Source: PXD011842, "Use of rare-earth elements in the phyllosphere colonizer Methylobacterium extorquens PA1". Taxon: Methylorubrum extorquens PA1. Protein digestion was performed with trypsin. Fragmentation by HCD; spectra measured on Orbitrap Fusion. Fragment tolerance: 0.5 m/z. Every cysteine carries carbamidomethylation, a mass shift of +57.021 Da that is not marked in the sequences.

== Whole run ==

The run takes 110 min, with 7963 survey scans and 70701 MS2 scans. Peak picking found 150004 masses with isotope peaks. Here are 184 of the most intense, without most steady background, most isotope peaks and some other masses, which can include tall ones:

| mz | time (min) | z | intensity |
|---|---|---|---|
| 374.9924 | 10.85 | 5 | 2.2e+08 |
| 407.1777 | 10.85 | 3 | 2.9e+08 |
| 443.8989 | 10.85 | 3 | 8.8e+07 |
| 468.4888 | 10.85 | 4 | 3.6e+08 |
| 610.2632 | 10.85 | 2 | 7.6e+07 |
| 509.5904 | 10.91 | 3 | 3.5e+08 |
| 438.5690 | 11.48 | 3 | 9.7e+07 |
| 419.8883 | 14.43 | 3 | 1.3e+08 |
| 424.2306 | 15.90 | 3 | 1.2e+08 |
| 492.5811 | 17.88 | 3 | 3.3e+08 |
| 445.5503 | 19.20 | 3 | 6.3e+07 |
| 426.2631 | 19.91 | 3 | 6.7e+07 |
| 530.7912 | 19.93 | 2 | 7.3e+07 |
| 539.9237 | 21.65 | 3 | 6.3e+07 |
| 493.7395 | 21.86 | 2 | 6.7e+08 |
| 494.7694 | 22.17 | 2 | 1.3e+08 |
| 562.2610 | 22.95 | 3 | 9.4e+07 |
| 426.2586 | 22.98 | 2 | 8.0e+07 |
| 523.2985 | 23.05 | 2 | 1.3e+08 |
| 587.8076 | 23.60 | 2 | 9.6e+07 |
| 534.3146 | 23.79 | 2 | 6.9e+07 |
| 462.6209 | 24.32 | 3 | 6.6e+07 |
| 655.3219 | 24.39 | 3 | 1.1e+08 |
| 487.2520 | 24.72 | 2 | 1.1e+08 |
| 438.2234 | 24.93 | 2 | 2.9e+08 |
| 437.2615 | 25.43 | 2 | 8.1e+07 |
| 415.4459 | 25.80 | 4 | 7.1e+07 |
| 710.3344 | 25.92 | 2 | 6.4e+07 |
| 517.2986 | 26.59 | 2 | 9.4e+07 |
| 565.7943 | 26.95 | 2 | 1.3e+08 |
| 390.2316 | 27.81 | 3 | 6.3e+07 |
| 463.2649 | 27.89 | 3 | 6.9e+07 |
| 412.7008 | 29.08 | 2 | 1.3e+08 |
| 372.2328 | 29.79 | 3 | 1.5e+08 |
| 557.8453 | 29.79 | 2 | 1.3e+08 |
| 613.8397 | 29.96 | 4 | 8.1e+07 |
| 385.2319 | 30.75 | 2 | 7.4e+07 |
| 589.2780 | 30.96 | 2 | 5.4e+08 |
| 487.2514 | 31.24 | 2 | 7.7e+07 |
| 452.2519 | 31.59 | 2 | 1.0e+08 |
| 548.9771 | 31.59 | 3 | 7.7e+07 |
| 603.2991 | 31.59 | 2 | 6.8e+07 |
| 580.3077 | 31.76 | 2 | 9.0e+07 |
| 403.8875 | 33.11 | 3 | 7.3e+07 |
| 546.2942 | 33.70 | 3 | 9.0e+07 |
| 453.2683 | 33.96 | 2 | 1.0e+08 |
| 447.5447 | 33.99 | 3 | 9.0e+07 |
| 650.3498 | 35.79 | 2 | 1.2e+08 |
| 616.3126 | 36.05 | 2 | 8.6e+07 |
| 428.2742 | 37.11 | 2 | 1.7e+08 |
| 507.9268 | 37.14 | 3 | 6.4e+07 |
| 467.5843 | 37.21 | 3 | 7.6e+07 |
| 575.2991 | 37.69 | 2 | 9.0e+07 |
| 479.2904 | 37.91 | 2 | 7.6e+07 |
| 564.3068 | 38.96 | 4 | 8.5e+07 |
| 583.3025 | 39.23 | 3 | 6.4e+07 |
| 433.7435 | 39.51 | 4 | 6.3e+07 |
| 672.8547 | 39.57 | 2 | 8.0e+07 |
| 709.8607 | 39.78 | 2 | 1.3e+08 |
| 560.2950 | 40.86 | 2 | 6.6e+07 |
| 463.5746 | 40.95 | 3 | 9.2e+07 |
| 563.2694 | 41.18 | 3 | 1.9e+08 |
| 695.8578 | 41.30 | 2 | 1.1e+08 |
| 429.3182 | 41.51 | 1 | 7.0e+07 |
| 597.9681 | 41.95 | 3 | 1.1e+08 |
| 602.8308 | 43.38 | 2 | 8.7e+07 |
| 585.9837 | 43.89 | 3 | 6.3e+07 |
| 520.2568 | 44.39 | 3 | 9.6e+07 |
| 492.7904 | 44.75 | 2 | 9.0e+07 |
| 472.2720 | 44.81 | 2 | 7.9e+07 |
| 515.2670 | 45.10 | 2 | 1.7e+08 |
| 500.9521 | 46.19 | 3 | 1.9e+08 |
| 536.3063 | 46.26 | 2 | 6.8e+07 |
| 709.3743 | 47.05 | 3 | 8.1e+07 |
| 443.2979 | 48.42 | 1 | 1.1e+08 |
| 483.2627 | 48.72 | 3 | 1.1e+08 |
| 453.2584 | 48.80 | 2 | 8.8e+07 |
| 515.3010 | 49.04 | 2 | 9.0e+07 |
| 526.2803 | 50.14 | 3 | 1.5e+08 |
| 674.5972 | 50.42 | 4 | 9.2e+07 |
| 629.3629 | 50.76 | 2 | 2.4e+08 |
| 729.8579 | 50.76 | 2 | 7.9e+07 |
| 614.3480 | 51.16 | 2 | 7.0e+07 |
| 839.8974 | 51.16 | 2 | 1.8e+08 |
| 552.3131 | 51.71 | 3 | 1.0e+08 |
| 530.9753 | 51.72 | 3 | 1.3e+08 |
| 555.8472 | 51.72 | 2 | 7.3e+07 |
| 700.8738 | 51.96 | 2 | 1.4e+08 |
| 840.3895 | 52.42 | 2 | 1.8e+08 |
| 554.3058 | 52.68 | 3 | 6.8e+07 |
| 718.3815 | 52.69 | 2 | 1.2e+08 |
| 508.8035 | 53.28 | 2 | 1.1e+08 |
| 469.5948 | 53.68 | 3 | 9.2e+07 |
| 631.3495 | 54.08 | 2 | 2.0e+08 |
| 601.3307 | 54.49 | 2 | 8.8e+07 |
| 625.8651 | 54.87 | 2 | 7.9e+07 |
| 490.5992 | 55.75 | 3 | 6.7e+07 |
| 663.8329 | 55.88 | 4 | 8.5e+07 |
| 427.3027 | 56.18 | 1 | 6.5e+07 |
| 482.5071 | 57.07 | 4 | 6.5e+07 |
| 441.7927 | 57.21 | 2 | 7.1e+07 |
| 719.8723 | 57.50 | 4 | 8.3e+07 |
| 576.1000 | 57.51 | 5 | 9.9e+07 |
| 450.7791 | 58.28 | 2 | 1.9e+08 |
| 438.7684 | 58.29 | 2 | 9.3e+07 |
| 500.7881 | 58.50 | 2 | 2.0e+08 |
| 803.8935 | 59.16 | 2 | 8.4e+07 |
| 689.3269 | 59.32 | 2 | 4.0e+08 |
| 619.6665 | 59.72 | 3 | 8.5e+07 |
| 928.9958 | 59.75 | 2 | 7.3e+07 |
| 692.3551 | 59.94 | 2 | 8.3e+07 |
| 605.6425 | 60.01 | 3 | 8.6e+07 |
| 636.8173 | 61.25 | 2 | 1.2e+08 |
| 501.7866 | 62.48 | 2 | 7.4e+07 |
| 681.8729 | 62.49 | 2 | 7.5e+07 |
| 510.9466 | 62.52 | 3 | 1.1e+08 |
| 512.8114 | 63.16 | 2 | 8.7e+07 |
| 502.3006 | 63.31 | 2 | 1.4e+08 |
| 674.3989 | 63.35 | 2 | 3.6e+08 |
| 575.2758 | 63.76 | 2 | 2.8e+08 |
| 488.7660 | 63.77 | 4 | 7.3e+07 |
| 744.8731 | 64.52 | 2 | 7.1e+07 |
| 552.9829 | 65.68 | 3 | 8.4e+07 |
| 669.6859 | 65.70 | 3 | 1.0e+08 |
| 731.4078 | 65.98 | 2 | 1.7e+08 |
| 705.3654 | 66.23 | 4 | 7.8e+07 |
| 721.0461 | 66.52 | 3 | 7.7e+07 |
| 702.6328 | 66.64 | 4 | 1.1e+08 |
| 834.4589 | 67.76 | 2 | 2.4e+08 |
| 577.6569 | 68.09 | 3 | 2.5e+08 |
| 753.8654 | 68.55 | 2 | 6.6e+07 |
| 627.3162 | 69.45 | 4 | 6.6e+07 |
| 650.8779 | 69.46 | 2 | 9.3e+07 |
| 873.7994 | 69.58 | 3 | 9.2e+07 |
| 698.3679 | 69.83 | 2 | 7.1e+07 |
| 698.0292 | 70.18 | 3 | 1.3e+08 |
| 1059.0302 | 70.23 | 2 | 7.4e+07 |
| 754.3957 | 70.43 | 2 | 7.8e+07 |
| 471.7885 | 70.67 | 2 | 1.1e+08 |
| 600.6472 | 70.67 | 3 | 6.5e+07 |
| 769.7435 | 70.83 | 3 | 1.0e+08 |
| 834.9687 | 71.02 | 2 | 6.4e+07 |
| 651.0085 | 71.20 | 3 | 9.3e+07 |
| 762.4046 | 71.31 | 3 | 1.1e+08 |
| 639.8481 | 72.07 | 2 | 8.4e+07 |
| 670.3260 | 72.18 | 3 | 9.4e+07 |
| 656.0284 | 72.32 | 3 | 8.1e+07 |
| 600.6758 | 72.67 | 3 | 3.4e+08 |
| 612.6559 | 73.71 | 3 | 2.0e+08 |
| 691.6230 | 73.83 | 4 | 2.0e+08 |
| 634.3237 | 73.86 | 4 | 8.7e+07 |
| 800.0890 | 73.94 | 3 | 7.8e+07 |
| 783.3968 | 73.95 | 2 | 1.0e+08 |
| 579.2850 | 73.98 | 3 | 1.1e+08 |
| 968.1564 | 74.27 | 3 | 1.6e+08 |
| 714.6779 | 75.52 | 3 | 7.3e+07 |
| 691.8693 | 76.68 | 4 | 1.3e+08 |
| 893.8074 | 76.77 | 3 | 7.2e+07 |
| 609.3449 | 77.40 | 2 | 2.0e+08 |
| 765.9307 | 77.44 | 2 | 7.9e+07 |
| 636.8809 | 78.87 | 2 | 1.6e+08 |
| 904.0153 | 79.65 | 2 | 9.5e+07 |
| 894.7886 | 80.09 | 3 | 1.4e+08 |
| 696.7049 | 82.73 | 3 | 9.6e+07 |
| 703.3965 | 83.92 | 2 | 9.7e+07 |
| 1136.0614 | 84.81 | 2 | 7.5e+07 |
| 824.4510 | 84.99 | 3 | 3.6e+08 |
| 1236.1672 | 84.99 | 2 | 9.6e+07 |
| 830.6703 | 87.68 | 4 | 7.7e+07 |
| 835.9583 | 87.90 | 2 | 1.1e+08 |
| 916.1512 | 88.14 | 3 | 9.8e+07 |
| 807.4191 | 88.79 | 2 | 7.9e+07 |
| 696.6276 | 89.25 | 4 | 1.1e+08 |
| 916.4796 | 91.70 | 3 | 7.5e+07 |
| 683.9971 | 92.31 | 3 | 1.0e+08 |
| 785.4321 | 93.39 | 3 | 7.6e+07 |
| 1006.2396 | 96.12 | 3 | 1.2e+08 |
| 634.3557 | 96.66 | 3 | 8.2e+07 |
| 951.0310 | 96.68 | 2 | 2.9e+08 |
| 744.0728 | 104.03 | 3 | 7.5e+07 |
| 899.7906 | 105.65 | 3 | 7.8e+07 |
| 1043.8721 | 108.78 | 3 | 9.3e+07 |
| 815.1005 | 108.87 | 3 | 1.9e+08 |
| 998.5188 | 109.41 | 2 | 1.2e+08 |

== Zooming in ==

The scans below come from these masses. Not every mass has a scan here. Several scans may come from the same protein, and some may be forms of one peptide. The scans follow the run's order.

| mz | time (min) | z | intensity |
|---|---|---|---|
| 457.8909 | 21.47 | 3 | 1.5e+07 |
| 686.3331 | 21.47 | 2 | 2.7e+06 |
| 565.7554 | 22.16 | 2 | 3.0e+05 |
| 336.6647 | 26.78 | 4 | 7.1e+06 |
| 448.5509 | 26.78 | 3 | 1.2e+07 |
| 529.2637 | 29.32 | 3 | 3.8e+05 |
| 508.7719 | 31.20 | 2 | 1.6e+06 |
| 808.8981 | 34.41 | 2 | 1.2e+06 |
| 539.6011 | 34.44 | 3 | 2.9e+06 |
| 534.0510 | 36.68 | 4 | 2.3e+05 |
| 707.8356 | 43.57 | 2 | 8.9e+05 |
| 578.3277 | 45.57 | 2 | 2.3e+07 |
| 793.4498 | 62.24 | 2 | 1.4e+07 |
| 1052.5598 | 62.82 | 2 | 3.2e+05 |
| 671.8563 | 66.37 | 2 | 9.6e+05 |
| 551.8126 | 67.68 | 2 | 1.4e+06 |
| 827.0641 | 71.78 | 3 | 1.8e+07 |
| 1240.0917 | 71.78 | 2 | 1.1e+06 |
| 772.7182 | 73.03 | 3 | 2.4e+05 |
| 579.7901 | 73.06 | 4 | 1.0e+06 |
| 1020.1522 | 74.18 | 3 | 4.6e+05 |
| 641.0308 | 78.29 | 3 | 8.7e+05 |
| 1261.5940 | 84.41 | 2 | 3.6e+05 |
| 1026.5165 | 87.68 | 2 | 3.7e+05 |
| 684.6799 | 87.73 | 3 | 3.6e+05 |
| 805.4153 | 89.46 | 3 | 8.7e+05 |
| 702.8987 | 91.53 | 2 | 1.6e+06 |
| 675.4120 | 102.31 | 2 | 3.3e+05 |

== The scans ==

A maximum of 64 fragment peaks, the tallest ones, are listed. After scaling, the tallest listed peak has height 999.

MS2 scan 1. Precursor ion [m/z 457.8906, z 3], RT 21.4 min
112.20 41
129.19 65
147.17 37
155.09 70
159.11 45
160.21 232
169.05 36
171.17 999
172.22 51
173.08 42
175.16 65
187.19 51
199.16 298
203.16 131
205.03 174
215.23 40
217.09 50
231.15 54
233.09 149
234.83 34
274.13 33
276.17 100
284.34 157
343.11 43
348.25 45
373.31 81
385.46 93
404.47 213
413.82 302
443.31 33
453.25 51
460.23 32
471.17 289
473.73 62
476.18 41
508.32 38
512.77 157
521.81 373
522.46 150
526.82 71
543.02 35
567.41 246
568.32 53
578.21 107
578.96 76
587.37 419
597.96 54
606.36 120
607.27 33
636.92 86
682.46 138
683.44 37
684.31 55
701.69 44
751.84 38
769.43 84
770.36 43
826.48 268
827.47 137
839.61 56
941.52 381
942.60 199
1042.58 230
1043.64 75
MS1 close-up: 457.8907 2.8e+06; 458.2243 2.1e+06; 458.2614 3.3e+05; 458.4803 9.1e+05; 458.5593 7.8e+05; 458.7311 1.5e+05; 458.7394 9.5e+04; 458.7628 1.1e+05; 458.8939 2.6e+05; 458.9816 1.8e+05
Ion assignments:
mz,ion
175.16,y1
276.17,y2
404.47,y3
567.41,y4
284.34,y4^2
682.46,y5
769.43,y6
385.46,y6^2
826.48,y7
413.82,y7^2
941.52,y8
471.17,y8^2
1042.58,y9
521.81,y9^2
587.37,y10^2
636.92,y11^2
199.16,b2
512.77,y9-H2O^2
171.17,a2
568.32,y4 M+1
683.44,y5 M+1
770.36,y6 M+1
827.47,y7 M+1
942.60,y8 M+1
1043.64,y9 M+1
Candidates:
* VVMTDGSDYKTR, probability 0.99

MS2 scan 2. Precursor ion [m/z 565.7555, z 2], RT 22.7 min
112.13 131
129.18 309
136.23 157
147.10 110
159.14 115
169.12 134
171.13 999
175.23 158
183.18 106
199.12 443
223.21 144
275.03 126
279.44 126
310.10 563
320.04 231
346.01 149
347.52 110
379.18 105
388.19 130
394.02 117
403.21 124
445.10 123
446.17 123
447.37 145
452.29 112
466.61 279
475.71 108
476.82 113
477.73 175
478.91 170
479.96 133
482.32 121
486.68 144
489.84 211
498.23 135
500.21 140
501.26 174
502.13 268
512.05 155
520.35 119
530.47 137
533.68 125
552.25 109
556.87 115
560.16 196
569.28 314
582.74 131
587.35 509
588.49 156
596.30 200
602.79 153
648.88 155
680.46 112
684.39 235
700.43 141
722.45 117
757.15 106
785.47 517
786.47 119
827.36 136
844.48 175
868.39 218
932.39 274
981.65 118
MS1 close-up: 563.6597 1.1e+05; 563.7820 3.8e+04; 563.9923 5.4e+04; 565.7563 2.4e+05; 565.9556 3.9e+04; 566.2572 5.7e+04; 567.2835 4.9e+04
Ion assignments:
mz,ion
147.10,y1
310.10,y2
569.28,y5
684.39,y6
785.47,y7
932.39,y8
199.12,b2
346.01,b3
447.37,b4
129.18,y1-H2O
552.25,y5-NH3
171.13,a2
556.87,p-H2O^2
136.23,immonium Y
786.47,y7 M+1
Candidates:
* VVM[Oxidation]TDGSDYK, probability 0.99

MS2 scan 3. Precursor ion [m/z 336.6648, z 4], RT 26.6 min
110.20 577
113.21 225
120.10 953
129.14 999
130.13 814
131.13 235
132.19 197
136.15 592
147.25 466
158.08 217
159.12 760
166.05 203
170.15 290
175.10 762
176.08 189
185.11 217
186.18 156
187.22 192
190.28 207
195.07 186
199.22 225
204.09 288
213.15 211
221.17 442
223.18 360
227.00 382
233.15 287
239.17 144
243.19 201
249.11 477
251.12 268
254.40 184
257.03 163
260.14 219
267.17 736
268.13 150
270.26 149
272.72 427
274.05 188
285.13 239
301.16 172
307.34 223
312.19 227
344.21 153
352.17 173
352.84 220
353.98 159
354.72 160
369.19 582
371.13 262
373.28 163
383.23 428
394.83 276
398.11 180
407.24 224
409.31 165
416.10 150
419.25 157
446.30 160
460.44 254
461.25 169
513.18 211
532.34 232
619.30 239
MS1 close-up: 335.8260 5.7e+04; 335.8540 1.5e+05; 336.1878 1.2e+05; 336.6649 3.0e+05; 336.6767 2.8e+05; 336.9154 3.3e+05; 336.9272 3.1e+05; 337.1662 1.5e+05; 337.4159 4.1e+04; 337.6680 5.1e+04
Ion assignments:
mz,ion
147.25,y1
407.24,y3
272.72,y4^2
159.12,b2
129.14,y1-H2O
260.14,y2 or a3
460.44,y7^2 or b8-H2O^2
110.20,immonium H
120.10,immonium F
136.15,immonium Y
Candidates:
* GTEHPDYHFIK, probability 0.99

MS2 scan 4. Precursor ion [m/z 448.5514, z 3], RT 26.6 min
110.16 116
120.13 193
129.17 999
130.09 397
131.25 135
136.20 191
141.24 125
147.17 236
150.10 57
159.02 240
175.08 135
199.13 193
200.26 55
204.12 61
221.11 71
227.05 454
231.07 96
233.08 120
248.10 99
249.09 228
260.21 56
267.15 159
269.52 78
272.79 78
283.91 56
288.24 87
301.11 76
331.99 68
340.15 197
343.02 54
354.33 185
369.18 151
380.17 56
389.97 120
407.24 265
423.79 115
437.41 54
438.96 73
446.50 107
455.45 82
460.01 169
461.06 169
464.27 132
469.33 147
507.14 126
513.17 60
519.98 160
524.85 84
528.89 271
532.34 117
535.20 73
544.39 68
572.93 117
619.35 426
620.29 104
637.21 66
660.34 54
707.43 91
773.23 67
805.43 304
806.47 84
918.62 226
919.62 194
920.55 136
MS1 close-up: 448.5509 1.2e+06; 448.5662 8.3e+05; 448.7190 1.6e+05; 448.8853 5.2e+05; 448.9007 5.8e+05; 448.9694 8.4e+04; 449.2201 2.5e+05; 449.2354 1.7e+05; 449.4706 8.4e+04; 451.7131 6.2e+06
The same neutral mass as scan 3, in a different charge state and at about the same time. The peaks in common include that scan's b2, y1, y3 and y4^2.
Ion assignments:
mz,ion
147.17,y1
407.24,y3
544.39,y4
272.79,y4^2
707.43,y5
354.33,y5^2
528.89,y8^2
159.02,b2
288.24,b3
637.21,b6
469.33,b8^2
129.17,y1-H2O
805.43,y6-NH3
619.35,b6-H2O
110.16,immonium H
120.13,immonium F
136.20,immonium Y
620.29,b6-H2O M+1
806.47,y6-NH3 M+1
Candidates:
* GTEHPDYHFIK, probability 0.99

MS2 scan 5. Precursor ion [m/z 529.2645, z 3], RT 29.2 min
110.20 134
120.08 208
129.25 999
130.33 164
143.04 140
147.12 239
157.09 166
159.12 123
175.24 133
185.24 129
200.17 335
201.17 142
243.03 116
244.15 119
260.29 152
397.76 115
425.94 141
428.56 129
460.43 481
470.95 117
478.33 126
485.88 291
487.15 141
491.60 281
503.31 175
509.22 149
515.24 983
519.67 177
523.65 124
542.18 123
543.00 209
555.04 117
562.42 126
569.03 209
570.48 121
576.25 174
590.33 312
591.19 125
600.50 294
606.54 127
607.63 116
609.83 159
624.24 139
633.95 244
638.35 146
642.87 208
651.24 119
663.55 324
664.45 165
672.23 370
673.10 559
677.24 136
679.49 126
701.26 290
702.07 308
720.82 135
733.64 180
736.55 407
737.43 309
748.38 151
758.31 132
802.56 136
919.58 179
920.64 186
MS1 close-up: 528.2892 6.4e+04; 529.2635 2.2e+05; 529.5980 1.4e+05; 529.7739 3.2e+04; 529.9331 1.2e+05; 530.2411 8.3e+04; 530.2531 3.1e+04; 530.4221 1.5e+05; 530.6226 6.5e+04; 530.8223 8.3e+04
Ion assignments: no ion series assigned
Candidates: unassigned

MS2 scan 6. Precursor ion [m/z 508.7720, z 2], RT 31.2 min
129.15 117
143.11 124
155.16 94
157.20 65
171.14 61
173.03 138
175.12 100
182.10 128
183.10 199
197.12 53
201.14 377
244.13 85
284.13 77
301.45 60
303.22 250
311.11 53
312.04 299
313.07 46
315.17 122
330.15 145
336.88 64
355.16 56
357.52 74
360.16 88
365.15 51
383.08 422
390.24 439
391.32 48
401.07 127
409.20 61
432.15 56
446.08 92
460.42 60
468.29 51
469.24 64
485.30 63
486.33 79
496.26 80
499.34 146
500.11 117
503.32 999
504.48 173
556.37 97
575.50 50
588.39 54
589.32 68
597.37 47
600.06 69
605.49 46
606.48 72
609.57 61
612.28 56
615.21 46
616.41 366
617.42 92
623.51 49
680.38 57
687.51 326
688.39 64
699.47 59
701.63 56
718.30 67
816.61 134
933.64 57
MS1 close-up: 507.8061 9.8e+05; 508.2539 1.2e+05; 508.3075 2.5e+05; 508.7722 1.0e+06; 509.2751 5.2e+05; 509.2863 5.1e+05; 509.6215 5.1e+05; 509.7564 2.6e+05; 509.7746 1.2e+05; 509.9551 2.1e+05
Ion assignments:
mz,ion
175.12,y1
303.22,y3
390.24,y4
503.32,y5
616.41,y6
687.51,y7
816.61,y8
201.14,b2
330.15,b3
401.07,b4
157.20,y1-H2O
485.30,y5-H2O
183.10,b2-H2O
312.04,b3-H2O
383.08,b4-H2O
496.26,b5-H2O
173.03,a2
391.32,y4 M+1
504.48,y5 M+1
617.42,y6 M+1
688.39,y7 M+1
Candidates:
* EAEAIISGAR, probability 0.99

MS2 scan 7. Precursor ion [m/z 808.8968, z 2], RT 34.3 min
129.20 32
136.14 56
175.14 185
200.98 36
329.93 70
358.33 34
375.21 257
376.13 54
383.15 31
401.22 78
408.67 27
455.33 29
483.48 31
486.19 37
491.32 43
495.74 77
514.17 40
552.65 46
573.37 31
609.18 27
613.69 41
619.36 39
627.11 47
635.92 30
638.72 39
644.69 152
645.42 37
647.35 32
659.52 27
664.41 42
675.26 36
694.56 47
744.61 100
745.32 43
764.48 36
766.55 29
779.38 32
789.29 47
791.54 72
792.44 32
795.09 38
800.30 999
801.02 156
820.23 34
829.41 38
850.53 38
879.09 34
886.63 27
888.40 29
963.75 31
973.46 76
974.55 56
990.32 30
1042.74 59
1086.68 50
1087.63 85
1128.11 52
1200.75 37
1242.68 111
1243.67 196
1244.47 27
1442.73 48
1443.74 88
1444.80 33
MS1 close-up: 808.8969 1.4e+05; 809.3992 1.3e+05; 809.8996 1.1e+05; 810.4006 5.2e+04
Relative to scan 6, this peptide measures about 600.25 Da heavier. Recurring here: scan 6's b2, b4 and y1.
Ion assignments:
mz,ion
175.14,y1
375.21,y3
619.36,y5
495.74,y9^2
644.69,y12^2
744.61,y14^2
200.98,b2
401.22,b4
514.17,b5
1242.68,b12
1442.73,b14
829.41,y7-NH3
973.46,y9-NH3
383.15,b4-H2O
486.19,a5
800.30,p-H2O^2
376.13,y3 M+1
974.55,y9-NH3 M+1
Candidates:
* EAEAIISGAREDAER, probability 0.99

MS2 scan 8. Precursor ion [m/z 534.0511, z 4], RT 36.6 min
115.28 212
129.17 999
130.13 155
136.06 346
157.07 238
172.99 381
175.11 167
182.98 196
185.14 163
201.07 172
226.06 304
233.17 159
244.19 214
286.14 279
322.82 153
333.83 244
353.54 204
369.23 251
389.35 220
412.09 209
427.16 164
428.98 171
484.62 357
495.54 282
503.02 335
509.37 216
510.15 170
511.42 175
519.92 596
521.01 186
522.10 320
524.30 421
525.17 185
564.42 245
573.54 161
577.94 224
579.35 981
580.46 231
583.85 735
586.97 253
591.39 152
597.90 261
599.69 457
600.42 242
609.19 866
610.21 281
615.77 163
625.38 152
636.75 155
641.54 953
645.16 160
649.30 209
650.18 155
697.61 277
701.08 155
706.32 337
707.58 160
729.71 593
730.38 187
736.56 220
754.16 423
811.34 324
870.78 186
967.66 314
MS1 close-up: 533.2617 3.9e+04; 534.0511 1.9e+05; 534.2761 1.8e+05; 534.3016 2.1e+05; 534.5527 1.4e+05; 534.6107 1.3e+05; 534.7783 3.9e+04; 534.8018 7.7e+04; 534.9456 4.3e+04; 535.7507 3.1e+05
Ion assignments:
mz,ion
175.11,y1
369.23,y3
185.14,y3^2
579.35,y5
707.58,y6
967.66,y8
519.92,y9^2
597.90,y11^2
641.54,y12^2
754.16,y14^2
503.02,y14^3
811.34,y15^2
201.07,b2
157.07,y1-H2O
182.98,b2-H2O
706.32,b7-H2O
172.99,a2
244.19,a3
583.85,b12^2 or y16^3
136.06,immonium Y
580.46,y5 M+1
Candidates:
* EAALKNPQSGVAPYKPLPPR, probability 0.99

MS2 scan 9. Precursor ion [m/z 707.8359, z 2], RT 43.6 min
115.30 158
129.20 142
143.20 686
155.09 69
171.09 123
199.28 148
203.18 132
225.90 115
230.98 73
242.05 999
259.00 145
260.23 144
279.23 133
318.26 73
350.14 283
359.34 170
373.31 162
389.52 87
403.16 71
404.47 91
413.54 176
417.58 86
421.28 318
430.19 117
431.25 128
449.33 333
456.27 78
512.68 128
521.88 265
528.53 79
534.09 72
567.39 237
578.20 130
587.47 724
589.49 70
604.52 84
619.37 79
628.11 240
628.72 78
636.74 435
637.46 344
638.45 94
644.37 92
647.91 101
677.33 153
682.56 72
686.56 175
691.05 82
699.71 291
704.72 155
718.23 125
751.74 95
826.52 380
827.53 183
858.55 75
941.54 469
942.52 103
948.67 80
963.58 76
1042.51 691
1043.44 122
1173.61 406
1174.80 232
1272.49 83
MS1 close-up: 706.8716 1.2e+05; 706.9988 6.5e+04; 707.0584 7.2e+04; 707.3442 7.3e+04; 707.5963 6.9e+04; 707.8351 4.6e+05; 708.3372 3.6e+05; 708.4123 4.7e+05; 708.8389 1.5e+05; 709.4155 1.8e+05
Compared with scan 1, the neutral mass is about 43.01 Da heavier. Shared peaks include scan 1's y4, y5, y7, y8, y9, y9^2, y10^2 and y11^2. Moved by the same mass: that scan's b2 to 242.05.
Ion assignments:
mz,ion
404.47,y3
567.39,y4
682.56,y5
826.52,y7
941.54,y8
1042.51,y9
521.88,y9^2
1173.61,y10
587.47,y10^2
636.74,y11^2
143.20,b1
242.05,b2
373.31,b3
589.49,b5
456.27,b4-H2O
115.30,a1
827.53,y7 M+1
942.52,y8 M+1
1043.44,y9 M+1
1174.80,y10 M+1
Candidates:
* [Carbamyl]-VVMTDGSDYKTR, probability 0.85

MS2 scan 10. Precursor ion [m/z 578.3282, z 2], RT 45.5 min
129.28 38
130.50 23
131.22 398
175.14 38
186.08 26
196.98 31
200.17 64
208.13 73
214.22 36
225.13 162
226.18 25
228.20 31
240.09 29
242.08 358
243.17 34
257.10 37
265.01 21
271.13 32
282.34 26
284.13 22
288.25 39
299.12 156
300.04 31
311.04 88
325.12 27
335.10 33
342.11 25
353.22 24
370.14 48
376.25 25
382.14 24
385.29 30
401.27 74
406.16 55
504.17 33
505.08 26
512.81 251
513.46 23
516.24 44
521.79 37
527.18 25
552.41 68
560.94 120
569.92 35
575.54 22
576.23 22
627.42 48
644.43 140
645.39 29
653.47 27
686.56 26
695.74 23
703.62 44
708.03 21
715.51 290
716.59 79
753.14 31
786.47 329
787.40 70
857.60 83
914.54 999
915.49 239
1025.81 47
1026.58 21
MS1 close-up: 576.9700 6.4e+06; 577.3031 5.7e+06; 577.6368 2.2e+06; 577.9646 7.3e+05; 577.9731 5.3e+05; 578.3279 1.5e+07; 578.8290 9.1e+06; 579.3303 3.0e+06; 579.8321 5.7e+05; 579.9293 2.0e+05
Ion assignments:
mz,ion
175.14,y1
288.25,y2
401.27,y3
516.24,y4
644.43,y5
715.51,y6
786.47,y7
857.60,y8
914.54,y9
242.08,b2
299.12,b3
370.14,b4
627.42,y5-NH3
512.81,y10-H2O^2
225.13,b2-NH3
353.22,b4-NH3
214.22,a2
645.39,y5 M+1
716.59,y6 M+1
787.40,y7 M+1
915.49,y9 M+1
Candidates:
* LQGAAAQDLLR, probability 0.99

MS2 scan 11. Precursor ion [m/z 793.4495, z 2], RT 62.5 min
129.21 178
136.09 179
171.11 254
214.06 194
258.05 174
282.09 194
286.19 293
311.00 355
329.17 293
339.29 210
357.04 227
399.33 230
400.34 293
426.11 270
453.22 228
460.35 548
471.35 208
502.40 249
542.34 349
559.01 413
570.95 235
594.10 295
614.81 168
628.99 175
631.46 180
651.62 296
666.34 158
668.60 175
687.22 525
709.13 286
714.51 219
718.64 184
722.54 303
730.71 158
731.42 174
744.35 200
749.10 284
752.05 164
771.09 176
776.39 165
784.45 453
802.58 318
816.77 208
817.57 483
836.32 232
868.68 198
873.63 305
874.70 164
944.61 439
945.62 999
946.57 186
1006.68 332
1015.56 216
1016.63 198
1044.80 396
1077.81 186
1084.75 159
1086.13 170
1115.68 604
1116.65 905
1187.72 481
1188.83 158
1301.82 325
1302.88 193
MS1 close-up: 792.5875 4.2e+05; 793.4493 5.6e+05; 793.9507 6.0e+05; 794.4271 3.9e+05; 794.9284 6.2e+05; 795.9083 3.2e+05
Ion assignments:
mz,ion
502.40,y4
631.46,y5
817.57,y7
945.62,y8
1044.80,y9
1115.68,y10
594.10,y11^2
1301.82,y12
651.62,y12^2
687.22,y13^2
722.54,y14^2
214.06,b3
400.34,b5
471.35,b6
542.34,b7
868.68,b10
1084.75,b12
453.22,b6-H2O
784.45,p-H2O^2
946.57,y8 M+1
1302.88,y12 M+1
Candidates:
* AAAADAAVKVSETLLR, probability 0.95

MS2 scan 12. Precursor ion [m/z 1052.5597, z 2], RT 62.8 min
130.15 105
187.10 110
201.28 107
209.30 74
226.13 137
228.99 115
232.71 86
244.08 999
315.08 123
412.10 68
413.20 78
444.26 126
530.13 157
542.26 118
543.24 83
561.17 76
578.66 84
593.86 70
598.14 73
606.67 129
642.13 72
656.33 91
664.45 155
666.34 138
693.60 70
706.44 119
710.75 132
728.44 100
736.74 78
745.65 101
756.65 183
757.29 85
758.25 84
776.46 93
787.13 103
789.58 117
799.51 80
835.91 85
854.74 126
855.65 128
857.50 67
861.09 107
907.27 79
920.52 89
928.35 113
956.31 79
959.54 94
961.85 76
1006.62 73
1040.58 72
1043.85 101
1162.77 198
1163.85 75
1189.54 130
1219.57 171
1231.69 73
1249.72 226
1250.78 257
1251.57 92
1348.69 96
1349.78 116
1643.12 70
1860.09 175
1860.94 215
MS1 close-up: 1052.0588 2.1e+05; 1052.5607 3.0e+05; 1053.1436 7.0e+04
Ion assignments: no ion series assigned
Candidates: no peptide assigned

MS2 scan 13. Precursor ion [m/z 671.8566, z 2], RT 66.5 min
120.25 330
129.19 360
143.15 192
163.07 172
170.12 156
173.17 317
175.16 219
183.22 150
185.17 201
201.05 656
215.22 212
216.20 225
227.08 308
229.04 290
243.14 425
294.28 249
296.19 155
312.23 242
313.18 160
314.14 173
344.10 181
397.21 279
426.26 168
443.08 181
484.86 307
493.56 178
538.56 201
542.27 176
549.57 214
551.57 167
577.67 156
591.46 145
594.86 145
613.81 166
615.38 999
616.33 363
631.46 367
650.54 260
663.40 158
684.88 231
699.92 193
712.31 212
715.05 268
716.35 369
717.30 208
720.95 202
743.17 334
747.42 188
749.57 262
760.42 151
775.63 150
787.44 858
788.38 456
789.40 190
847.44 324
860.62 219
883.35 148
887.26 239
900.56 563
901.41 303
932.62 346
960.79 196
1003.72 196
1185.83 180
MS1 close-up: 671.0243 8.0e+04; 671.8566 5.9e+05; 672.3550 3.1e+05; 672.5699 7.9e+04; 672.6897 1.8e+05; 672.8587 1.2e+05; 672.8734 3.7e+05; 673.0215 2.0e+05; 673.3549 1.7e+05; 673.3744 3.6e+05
Ion assignments:
mz,ion
175.16,y1
615.38,y5
716.35,y6
787.44,y7
900.56,y8
243.14,b2
312.23,b3-H2O
215.22,a2
616.33,y5 M+1
717.30,y6 M+1
788.38,y7 M+1
901.41,y8 M+1
Candidates:
* ELSIIATPPMDR, probability 0.99

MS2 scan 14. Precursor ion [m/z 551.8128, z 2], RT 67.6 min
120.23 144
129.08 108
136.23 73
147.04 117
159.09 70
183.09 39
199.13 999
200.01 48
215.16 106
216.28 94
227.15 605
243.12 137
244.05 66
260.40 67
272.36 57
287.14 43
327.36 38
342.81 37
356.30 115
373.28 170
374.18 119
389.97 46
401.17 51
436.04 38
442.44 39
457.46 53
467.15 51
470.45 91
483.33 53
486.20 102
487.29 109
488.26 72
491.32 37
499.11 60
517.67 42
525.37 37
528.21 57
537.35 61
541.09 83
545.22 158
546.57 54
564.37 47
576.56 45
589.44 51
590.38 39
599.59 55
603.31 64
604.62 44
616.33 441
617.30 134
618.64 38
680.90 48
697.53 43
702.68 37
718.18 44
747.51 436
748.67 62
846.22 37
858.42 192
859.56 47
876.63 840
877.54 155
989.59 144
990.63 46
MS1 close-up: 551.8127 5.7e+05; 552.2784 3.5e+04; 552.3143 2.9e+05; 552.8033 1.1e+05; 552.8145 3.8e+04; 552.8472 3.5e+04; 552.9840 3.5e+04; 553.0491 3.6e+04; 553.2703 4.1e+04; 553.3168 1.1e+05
Ion assignments:
mz,ion
147.04,y1
373.28,y3
545.22,y5
616.33,y6
747.51,y7
876.63,y8
989.59,y9
227.15,b2
356.30,b3
487.29,b4
129.08,y1-H2O
243.12,y2-NH3
470.45,y4-H2O
528.21,y5-NH3
858.42,y8-H2O
199.13,a2
617.30,y6 M+1
748.67,y7 M+1
877.54,y8 M+1
990.63,y9 M+1
Candidates:
* ILEMAGDLIK, probability 0.99

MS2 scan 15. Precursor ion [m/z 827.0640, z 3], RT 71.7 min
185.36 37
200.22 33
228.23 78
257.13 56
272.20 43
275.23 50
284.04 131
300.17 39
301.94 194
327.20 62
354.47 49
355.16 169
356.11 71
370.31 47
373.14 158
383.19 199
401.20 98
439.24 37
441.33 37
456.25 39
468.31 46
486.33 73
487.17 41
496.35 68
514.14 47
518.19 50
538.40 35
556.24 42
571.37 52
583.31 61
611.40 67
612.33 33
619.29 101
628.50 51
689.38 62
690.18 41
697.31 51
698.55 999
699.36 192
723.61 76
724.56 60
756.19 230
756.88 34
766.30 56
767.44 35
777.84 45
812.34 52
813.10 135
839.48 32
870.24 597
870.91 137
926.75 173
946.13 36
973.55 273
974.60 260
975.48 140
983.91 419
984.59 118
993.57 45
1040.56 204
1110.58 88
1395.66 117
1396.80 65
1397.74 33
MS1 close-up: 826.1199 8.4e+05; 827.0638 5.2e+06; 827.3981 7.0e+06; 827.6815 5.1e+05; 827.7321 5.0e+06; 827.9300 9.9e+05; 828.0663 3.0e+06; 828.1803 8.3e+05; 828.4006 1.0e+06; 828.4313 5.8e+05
Ion assignments:
mz,ion
275.23,y2
518.19,y5
619.29,y6
973.55,y9
1110.58,y10
1395.66,y13
698.55,y13^2
756.19,y14^2
812.34,y15^2
870.24,y16^2
926.75,y17^2
983.91,y18^2
401.20,b4
514.14,b5
257.13,y2-H2O
689.38,y13-H2O^2
284.04,b3-H2O
383.19,b4-H2O
496.35,b5-H2O
839.48,b8-NH3
373.14,a4
1396.80,y13 M+1
Candidates:
* EGDVLNLDIDPSTHPAWTGGEQK, probability 0.99

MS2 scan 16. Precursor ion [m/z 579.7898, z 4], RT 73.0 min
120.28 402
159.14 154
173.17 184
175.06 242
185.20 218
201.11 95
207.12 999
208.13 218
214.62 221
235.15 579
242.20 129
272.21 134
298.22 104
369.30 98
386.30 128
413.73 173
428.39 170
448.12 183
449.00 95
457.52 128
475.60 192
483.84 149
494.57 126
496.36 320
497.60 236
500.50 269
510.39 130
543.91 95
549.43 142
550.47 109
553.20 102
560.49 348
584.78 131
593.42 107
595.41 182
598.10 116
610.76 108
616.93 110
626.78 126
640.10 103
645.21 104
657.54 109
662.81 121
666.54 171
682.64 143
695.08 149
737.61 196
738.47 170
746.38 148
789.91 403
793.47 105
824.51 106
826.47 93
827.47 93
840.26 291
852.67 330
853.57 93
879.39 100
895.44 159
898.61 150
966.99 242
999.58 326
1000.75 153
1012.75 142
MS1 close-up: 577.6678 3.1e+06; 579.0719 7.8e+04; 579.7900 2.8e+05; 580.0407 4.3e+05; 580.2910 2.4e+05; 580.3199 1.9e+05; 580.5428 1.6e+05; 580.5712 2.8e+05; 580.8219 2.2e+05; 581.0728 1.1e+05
Ion assignments:
mz,ion
175.06,y1
496.36,y4
595.41,y5
298.22,y5^2
666.54,y6
737.61,y7
369.30,y7^2
999.58,y9
500.50,y9^2
593.42,y11^2
235.15,b2
207.12,a2
852.67,y8 or b17-H2O^2
120.28,immonium F
1000.75,y9 M+1
Candidates:
* SFAPERADDAASVFDAAVAHIR, probability 0.99

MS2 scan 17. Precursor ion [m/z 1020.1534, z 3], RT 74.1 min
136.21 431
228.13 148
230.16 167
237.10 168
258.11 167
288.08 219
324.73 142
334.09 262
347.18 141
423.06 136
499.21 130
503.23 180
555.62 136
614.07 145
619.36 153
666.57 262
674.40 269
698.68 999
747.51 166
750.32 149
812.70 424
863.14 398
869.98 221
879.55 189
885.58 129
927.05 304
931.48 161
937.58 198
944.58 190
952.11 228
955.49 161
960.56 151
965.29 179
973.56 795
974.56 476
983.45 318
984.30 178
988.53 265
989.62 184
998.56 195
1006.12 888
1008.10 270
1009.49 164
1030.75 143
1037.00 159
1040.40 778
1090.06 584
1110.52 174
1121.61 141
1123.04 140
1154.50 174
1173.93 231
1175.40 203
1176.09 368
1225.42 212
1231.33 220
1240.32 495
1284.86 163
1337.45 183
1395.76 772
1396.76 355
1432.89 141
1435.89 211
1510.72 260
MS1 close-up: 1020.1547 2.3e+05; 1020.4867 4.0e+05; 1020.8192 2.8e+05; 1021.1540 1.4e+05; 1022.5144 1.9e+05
Ion assignments:
mz,ion
619.36,y6
973.56,y9
1110.52,y10
1395.76,y13
698.68,y13^2
1510.72,y14
812.70,y15^2
869.98,y16^2
983.45,y18^2
1040.40,y19^2
1240.32,y23^2
258.11,y2-NH3
955.49,y9-H2O
1231.33,y23-H2O^2
334.09,b3-H2O
1435.89,y26^2 or b13
136.21,immonium Y
974.56,y9 M+1
1396.76,y13 M+1
Candidates:
* STYGK[Carbamyl]EGDVLNLDIDPSTHPAWTGGEQK, probability 0.40

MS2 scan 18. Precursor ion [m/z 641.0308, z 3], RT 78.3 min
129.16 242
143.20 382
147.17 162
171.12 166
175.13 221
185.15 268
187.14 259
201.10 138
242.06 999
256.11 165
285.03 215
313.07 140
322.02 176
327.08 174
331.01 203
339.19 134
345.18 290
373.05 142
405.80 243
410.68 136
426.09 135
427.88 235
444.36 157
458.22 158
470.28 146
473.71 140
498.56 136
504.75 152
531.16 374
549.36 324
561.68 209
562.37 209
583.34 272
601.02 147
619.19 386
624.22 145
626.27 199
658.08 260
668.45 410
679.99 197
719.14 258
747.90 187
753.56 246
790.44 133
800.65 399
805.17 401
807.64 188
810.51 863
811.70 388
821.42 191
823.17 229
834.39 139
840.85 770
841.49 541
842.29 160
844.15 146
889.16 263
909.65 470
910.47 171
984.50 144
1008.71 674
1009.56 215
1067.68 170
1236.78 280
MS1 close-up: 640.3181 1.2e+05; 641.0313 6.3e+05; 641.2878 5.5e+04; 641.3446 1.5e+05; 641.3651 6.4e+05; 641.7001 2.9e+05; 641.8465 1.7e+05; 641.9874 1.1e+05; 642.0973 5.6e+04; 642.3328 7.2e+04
Ion assignments:
mz,ion
147.17,y1
444.36,y4
753.56,y7
810.51,y8
405.80,y8^2
909.65,y9
1008.71,y10
504.75,y10^2
561.68,y11^2
1236.78,y12
619.19,y12^2
668.45,y13^2
719.14,y14^2
805.17,y16^2
840.85,y17^2
129.16,b2
800.65,b9
811.70,y8 M+1
910.47,y9 M+1
1009.56,y10 M+1
Candidates:
* AGLADGTVDIVVGTHALLAK, probability 0.99

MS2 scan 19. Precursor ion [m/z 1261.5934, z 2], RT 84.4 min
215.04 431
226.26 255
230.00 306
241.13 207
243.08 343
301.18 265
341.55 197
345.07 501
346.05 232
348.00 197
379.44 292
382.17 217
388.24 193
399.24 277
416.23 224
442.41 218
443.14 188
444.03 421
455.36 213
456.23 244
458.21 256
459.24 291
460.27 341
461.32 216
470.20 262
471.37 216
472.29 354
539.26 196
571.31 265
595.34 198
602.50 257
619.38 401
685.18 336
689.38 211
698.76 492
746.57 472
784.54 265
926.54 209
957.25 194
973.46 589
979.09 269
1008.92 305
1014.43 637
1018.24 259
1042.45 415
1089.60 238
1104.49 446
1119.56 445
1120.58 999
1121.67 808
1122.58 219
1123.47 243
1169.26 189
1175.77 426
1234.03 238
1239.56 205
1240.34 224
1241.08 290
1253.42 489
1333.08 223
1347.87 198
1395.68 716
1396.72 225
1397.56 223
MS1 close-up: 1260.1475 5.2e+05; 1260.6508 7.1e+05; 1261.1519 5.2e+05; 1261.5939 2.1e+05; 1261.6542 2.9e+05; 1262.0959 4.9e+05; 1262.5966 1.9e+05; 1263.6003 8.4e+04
Ion assignments:
mz,ion
619.38,y6
973.46,y9
1395.68,y13
698.76,y13^2
926.54,y17^2
1089.60,y20^2
1175.77,y22^2
230.00,b2
345.07,b3
444.03,b4
443.14,y4-H2O
539.26,b5-H2O
416.23,a4
1396.72,y13 M+1
Candidates:
* [Carbamyl]-EGDVLNLDIDPSTHPAWTGGEQK, probability 0.40

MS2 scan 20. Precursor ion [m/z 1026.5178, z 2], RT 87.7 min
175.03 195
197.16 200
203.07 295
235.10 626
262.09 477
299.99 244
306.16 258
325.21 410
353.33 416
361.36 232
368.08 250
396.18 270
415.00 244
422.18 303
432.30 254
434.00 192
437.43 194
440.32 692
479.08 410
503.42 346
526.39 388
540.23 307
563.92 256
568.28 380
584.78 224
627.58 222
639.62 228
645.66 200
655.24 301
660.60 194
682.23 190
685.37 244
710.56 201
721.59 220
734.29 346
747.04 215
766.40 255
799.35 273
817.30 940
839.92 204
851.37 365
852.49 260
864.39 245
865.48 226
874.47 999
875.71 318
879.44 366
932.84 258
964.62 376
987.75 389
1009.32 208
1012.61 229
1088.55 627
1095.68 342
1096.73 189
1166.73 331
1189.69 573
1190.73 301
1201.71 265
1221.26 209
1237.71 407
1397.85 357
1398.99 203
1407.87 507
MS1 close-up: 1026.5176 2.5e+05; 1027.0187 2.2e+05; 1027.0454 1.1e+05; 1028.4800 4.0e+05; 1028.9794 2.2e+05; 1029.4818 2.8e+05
Ion assignments:
mz,ion
766.40,y7
964.62,y9
1095.68,y10
1166.73,y11
1237.71,y12
1407.87,y14
817.30,y16^2
235.10,b2
306.16,b3
1088.55,b11
685.37,b7-NH3
1096.73,y10 M+1
Candidates:
* SFANPQGLAAMVVEQGSFAK, probability 0.99

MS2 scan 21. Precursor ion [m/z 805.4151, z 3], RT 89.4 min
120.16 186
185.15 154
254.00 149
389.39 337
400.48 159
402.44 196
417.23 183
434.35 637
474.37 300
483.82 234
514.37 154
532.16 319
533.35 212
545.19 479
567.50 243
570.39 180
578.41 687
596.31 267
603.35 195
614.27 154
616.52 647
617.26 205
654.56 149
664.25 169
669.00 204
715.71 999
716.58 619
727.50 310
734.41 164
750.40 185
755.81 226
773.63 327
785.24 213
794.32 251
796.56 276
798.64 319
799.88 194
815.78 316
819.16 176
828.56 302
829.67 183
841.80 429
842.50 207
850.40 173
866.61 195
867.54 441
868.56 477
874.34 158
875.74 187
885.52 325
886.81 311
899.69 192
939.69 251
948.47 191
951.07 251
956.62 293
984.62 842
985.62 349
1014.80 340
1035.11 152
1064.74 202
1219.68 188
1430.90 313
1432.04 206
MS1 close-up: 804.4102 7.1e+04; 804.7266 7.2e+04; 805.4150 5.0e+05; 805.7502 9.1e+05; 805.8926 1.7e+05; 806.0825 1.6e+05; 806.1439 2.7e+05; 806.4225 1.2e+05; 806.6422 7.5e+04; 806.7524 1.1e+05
Ion assignments:
mz,ion
474.37,y4
545.19,y5
616.52,y6
715.71,y7
828.56,y8
899.69,y9
1014.80,y10
1430.90,y14
614.27,b6
727.50,b7
798.64,b8
885.52,b9
984.62,b10
794.32,b16^2
850.40,b17^2
596.31,b6-H2O
867.54,b9-H2O
868.56,b9-NH3
1064.74,b11-NH3
785.24,b16-H2O^2
956.62,a10
120.16,immonium F
829.67,y8 M+1
985.62,b10 M+1
1432.04,y14 M+1
Candidates:
* RGDSPTLASVPDGFDALVAADLAR, probability 0.99

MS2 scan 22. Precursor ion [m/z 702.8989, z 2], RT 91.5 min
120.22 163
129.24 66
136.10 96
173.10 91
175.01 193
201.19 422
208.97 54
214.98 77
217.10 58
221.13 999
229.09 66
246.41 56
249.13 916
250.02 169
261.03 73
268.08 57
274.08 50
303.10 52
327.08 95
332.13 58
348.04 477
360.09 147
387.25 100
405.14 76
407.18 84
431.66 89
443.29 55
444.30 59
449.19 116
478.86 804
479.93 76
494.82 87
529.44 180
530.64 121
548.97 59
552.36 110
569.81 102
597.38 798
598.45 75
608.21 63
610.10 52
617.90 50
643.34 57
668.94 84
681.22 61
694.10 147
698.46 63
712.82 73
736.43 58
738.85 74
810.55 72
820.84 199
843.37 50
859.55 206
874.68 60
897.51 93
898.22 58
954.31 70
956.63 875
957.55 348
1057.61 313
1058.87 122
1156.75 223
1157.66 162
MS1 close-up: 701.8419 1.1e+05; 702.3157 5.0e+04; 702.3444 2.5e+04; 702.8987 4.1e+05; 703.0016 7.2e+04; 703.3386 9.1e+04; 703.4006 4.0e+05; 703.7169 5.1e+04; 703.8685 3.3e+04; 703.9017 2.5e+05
Ion assignments:
mz,ion
175.01,y1
274.08,y2
387.25,y3
597.38,y5
859.55,y7
956.63,y8
478.86,y8^2
1057.61,y9
529.44,y9^2
1156.75,y10
249.13,b2
348.04,b3
449.19,b4
569.81,y10-H2O^2
643.34,y11-H2O^2
221.13,a2
694.10,p-H2O^2
120.22,immonium F
598.45,y5 M+1
957.55,y8 M+1
1157.66,y10 M+1
Candidates:
* TFVTPFDPLLVR, probability 0.99

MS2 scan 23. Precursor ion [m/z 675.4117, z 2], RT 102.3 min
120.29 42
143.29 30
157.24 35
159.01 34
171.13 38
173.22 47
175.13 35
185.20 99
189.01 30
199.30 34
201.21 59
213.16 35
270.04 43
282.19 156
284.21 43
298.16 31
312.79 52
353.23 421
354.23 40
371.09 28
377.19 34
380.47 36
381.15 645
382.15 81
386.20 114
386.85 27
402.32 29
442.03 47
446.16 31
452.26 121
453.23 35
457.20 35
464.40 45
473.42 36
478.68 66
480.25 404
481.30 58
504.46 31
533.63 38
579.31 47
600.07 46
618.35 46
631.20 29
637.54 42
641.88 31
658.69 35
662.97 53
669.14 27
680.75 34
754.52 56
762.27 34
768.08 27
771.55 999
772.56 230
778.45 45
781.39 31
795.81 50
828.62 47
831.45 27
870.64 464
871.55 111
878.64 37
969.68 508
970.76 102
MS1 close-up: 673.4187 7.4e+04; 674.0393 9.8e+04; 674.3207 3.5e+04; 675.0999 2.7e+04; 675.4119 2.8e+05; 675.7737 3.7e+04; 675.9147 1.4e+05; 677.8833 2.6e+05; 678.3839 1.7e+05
Ion assignments:
mz,ion
175.13,y1
771.55,y7
386.20,y7^2
870.64,y8
969.68,y9
282.19,b3
381.15,b4
480.25,b5
579.31,b6
878.64,b9
157.24,y1-H2O
754.52,y7-NH3
353.23,a4
452.26,a5
382.15,b4 M+1
481.30,b5 M+1
772.56,y7 M+1
871.55,y8 M+1
970.76,y9 M+1
Candidates:
* [Gln->pyro-Glu]-QVAVVVPTTLLAR, probability 0.99

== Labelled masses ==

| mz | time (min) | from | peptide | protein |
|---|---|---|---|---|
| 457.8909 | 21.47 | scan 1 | VVMTDGSDYKTR | rpmE |
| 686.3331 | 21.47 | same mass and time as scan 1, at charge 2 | VVMTDGSDYKTR | rpmE |
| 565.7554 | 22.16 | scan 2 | VVM[Oxidation]TDGSDYK | rpmE |
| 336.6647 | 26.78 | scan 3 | GTEHPDYHFIK | rpmE |
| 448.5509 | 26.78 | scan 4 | GTEHPDYHFIK | rpmE |
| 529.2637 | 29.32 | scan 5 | not assigned | - |
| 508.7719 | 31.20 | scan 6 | EAEAIISGAR | atpF1 |
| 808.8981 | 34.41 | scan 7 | EAEAIISGAREDAER | atpF1 |
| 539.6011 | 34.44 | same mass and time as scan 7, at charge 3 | EAEAIISGAREDAER | atpF1 |
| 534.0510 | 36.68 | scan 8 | EAALKNPQSGVAPYKPLPPR | mfd |
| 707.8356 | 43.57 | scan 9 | [Carbamyl]-VVMTDGSDYKTR | rpmE |
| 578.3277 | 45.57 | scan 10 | LQGAAAQDLLR | atpF1 |
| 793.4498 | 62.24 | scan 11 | AAAADAAVKVSETLLR | atpF1 |
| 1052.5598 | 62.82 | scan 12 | not assigned | - |
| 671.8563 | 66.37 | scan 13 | ELSIIATPPMDR | mfd |
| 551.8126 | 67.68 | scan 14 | ILEMAGDLIK | mfd |
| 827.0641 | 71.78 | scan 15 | EGDVLNLDIDPSTHPAWTGGEQK | rpmE |
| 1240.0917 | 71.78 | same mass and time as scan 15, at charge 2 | EGDVLNLDIDPSTHPAWTGGEQK | rpmE |
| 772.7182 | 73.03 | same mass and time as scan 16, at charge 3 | SFAPERADDAASVFDAAVAHIR | mfd |
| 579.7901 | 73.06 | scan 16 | SFAPERADDAASVFDAAVAHIR | mfd |
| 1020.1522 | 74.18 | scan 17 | STYGK[Carbamyl]EGDVLNLDIDPSTHPAWTGGEQK (only a guess) | rpmE, if the peptide is right |
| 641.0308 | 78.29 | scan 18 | AGLADGTVDIVVGTHALLAK | mfd |
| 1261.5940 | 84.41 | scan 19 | [Carbamyl]-EGDVLNLDIDPSTHPAWTGGEQK (only a guess) | rpmE, if the peptide is right |
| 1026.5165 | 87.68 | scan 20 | SFANPQGLAAMVVEQGSFAK | mfd |
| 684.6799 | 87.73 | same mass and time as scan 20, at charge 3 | SFANPQGLAAMVVEQGSFAK | mfd |
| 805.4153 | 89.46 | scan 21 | RGDSPTLASVPDGFDALVAADLAR | mfd |
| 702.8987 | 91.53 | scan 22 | TFVTPFDPLLVR | mfd |
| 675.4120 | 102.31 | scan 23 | [Gln->pyro-Glu]-QVAVVVPTTLLAR | mfd |

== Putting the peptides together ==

- Scans 1, 2, 3, 4, 9 and 15: 4 peptides of 50S ribosomal protein L31 (rpmE, A0A1S1P7M3, Methylorubrum extorquens). These scans cover residues 11-33 and 39-61 of its 84 residues. Scans 17 and 19 may belong here too.
- Scans 6, 7, 10 and 11: 4 peptides of ATP synthase subunit b 1 (atpF1, A9VYW7, Methylorubrum extorquens). These scans cover residues 71-85, 122-137 and 140-150 of its 162 residues.
- Scans 8, 13, 14, 16, 18, 20, 21, 22 and 23: 9 peptides of Transcription-repair-coupling factor (mfd, A0AAX3WE50, Methylorubrum extorquens). These scans cover residues 35-58, 339-358, 402-423, 606-615, 696-708, 742-761, 817-828, 833-844 and 1136-1155 of its 1196 residues.